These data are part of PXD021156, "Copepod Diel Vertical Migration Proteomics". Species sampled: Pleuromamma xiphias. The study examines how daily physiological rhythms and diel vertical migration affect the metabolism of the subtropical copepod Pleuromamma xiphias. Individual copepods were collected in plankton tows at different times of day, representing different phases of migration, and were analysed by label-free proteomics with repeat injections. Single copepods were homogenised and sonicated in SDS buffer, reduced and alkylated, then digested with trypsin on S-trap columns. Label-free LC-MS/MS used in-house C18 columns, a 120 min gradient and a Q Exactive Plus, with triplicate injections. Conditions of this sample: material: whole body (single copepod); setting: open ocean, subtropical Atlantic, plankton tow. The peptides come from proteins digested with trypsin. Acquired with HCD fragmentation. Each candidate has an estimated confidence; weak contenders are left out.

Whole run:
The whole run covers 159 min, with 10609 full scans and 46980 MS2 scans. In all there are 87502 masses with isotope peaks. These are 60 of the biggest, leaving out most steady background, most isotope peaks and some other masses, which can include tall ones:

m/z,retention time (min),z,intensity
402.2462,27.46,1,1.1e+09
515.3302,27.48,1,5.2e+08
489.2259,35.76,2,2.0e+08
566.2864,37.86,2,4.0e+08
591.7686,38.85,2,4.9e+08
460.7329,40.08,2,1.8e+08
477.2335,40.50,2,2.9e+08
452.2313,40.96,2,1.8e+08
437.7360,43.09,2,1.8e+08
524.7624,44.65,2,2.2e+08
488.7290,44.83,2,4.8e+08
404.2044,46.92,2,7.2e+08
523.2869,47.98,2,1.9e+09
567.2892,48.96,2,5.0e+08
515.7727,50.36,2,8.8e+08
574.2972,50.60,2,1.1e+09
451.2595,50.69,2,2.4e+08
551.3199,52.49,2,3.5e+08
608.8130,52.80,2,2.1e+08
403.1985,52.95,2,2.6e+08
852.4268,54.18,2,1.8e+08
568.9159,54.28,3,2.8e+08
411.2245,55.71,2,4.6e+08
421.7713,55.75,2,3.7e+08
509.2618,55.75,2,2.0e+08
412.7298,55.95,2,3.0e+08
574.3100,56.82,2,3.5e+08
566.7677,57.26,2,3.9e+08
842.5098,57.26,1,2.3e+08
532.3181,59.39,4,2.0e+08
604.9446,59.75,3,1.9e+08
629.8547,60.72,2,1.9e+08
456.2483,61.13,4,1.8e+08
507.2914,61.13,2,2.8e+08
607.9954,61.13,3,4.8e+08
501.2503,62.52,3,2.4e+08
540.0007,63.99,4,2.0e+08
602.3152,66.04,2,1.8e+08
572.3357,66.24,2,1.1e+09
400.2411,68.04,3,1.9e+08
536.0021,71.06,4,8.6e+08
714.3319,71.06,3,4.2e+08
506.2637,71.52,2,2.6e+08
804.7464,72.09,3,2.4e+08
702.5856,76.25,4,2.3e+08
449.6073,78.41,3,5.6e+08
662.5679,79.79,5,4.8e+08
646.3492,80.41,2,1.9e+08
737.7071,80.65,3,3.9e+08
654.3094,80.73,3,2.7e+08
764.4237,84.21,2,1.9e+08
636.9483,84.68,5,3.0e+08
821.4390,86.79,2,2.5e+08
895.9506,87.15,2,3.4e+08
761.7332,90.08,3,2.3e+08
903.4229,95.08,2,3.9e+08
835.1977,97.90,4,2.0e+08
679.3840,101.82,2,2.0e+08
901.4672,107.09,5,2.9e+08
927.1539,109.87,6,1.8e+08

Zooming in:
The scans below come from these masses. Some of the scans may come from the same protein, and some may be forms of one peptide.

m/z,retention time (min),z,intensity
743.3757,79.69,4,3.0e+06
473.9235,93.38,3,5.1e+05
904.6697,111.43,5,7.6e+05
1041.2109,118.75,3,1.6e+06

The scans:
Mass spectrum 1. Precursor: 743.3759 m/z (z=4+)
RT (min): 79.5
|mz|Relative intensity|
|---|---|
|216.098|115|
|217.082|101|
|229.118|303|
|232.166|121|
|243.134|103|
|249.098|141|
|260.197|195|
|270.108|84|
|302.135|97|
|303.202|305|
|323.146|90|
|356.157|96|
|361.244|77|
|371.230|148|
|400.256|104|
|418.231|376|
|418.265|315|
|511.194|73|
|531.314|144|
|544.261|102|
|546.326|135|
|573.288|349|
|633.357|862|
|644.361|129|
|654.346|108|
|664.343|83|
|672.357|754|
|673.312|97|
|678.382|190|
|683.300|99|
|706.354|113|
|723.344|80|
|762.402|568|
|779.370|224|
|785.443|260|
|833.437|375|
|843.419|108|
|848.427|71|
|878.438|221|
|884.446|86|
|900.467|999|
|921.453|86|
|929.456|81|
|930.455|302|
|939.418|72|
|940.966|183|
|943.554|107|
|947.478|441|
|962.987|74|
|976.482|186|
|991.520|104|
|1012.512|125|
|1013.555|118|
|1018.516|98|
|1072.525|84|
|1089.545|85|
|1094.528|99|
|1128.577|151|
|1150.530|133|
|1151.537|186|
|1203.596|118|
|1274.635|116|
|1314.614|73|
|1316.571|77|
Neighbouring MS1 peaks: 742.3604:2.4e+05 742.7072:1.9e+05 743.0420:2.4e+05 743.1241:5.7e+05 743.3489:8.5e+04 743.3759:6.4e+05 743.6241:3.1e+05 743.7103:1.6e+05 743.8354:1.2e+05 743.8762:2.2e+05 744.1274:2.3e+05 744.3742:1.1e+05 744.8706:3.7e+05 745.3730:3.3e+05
Suggested sequence: QKPDGIFQEDGPVIHQEMIGGFRDTR
Confidence: 45%
Explained peaks: 878.438 y15++, 706.354 b13++, 1203.596 b22-H2O++

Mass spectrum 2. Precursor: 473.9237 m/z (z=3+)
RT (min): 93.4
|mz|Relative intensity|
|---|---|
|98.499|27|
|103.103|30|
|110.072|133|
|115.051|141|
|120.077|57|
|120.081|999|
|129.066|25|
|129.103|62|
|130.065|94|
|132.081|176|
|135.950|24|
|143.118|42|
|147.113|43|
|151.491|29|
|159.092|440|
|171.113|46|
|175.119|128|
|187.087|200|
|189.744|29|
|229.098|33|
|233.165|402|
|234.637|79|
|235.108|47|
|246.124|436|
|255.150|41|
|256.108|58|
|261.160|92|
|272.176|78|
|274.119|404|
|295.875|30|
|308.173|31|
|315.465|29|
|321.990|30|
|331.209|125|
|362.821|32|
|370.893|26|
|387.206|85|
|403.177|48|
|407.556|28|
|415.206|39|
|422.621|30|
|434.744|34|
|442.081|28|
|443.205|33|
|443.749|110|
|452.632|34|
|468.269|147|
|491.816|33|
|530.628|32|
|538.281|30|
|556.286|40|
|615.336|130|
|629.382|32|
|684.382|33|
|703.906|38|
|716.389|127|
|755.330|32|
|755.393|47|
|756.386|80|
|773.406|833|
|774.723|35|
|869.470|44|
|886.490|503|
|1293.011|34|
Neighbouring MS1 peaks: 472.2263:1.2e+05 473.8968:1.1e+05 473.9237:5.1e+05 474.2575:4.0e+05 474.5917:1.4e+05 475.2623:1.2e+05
Suggested sequence: IFSWLGTFHGVR
Confidence: 99%
Explained peaks: 175.119 y1, 331.209 y3, 468.269 y4, 234.637 y4++, 615.336 y5, 308.173 y5++, 716.389 y6, 773.406 y7, 387.206 y7++, 886.490 y8, 443.749 y8++, 261.160 b2, 755.393 y7-H2O, 756.386 y7-NH3, 869.470 y8-NH3, 434.744 y8-H2O++, 233.165 a2, 143.118 int LG-CO, 171.113 int LG, 235.108 int FS, 246.124 int SW-CO, 256.108 int SW-H2O, 274.119 int SW, 443.205 int GTFH, 110.072 Imm-H, 120.081 Imm-F, 159.092 Imm-W

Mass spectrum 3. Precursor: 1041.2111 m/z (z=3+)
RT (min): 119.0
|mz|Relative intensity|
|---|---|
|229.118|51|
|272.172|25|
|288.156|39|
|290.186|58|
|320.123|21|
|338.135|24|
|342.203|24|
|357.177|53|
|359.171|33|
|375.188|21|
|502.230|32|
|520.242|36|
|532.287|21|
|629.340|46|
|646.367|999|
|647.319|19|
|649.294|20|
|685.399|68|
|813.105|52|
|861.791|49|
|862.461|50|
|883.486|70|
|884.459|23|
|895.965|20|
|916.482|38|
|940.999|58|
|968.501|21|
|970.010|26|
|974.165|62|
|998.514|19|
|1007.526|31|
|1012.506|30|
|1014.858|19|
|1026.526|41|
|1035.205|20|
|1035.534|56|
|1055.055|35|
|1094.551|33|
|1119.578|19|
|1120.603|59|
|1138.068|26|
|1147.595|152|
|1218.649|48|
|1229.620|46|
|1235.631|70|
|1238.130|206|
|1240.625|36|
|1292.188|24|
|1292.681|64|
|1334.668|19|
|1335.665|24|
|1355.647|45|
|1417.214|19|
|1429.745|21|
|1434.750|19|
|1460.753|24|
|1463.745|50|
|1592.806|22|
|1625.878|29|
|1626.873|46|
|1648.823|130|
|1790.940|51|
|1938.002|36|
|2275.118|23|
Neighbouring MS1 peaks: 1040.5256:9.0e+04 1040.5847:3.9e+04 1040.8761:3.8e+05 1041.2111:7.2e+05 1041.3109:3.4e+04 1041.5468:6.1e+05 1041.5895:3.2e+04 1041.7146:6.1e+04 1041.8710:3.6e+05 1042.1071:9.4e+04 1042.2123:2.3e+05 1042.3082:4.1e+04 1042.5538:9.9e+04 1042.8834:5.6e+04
Suggested sequence: SLSSSLQAPVVSTVGMQRLGTTPSVYGGAGGR picked at isotope +1
Confidence: 60%
Explained peaks: 1292.681 y14, 1026.526 y21++, 1417.214 y29++, 1460.753 y30++, 974.165 y30+++, 288.156 b3, 375.188 b4, 357.177 b4-H2O, 1240.625 b13-NH3, 1035.205 precursor-NH3+++, 1035.534 precursor-NH3+++ 13C

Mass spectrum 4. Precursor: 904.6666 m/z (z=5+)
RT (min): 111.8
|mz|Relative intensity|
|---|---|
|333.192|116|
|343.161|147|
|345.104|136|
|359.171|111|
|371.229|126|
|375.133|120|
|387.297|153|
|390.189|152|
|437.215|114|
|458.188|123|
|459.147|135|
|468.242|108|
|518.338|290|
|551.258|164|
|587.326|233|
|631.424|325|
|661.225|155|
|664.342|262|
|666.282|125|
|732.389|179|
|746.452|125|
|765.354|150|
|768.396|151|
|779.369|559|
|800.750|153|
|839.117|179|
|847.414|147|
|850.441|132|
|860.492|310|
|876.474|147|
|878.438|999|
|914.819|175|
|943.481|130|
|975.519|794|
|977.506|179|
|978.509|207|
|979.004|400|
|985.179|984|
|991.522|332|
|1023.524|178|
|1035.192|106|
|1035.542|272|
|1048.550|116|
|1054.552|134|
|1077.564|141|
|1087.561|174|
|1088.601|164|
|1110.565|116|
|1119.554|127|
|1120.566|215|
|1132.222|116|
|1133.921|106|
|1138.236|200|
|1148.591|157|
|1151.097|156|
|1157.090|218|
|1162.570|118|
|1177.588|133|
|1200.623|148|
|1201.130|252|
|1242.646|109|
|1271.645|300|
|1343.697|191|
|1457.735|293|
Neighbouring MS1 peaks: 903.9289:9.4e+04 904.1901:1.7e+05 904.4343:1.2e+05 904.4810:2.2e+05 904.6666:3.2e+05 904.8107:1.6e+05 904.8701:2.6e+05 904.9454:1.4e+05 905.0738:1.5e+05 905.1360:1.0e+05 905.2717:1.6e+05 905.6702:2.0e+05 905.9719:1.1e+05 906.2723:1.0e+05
Suggested sequence: unassigned

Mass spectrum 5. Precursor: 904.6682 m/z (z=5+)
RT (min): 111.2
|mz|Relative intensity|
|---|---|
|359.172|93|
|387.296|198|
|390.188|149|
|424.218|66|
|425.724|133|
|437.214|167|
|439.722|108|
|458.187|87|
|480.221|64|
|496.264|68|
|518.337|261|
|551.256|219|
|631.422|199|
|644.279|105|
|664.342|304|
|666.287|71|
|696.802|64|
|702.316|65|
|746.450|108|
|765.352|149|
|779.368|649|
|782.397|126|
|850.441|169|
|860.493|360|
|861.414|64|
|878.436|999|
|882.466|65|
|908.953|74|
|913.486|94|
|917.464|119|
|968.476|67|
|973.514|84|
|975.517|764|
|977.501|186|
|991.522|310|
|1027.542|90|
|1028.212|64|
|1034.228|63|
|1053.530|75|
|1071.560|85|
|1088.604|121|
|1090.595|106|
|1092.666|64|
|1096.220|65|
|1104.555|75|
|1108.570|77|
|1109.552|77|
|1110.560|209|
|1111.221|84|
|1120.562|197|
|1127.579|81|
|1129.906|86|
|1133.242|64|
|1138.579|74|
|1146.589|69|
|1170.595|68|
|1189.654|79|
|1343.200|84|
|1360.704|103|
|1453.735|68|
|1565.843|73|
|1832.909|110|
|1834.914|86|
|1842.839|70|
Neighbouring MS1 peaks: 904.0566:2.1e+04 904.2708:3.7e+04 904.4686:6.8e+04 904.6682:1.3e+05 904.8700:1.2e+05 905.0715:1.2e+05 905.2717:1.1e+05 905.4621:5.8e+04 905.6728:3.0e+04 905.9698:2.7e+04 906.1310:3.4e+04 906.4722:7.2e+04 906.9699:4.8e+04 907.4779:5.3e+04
Suggested sequence: LGEHNIDVLEGNE(me)QFINAAK(me)IITHPNFNGNTLDNDIM(ox)LIK
Confidence: 30%
Explained peaks: 977.501 y8, 1834.914 y16, 437.214 b4, 551.256 b5, 664.342 b6, 779.368 b7, 390.188 b7++, 878.436 b8, 439.722 b8++, 991.522 b9, 496.264 b9++, 1120.562 b10, 1343.200 b24++, 908.953 y16-H2O++, 861.414 b8-NH3, 973.514 b9-H2O, 850.441 a8, 359.172 int PNF, 458.187 int LDND, 480.221 int HNID, 644.279 int PNFNGN

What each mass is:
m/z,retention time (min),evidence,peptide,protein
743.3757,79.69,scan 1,QKPDGIFQEDGPVIHQEMIGGFRDTR (only a guess),-
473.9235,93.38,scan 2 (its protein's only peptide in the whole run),IFSWLGTFHGVR,COX1 (rests on one peptide)
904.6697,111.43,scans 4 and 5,LGEHNIDVLEGNE(me)QFINAAK(me)IITHPNFNGNTLDNDIM(ox)LIK (only a guess),"Trypsin (P00761) of Sus scrofa, a contaminant, if the peptide is right"
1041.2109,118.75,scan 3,SLSSSLQAPVVSTVGMQRLGTTPSVYGGAGGR picked at isotope +1 (uncertain),-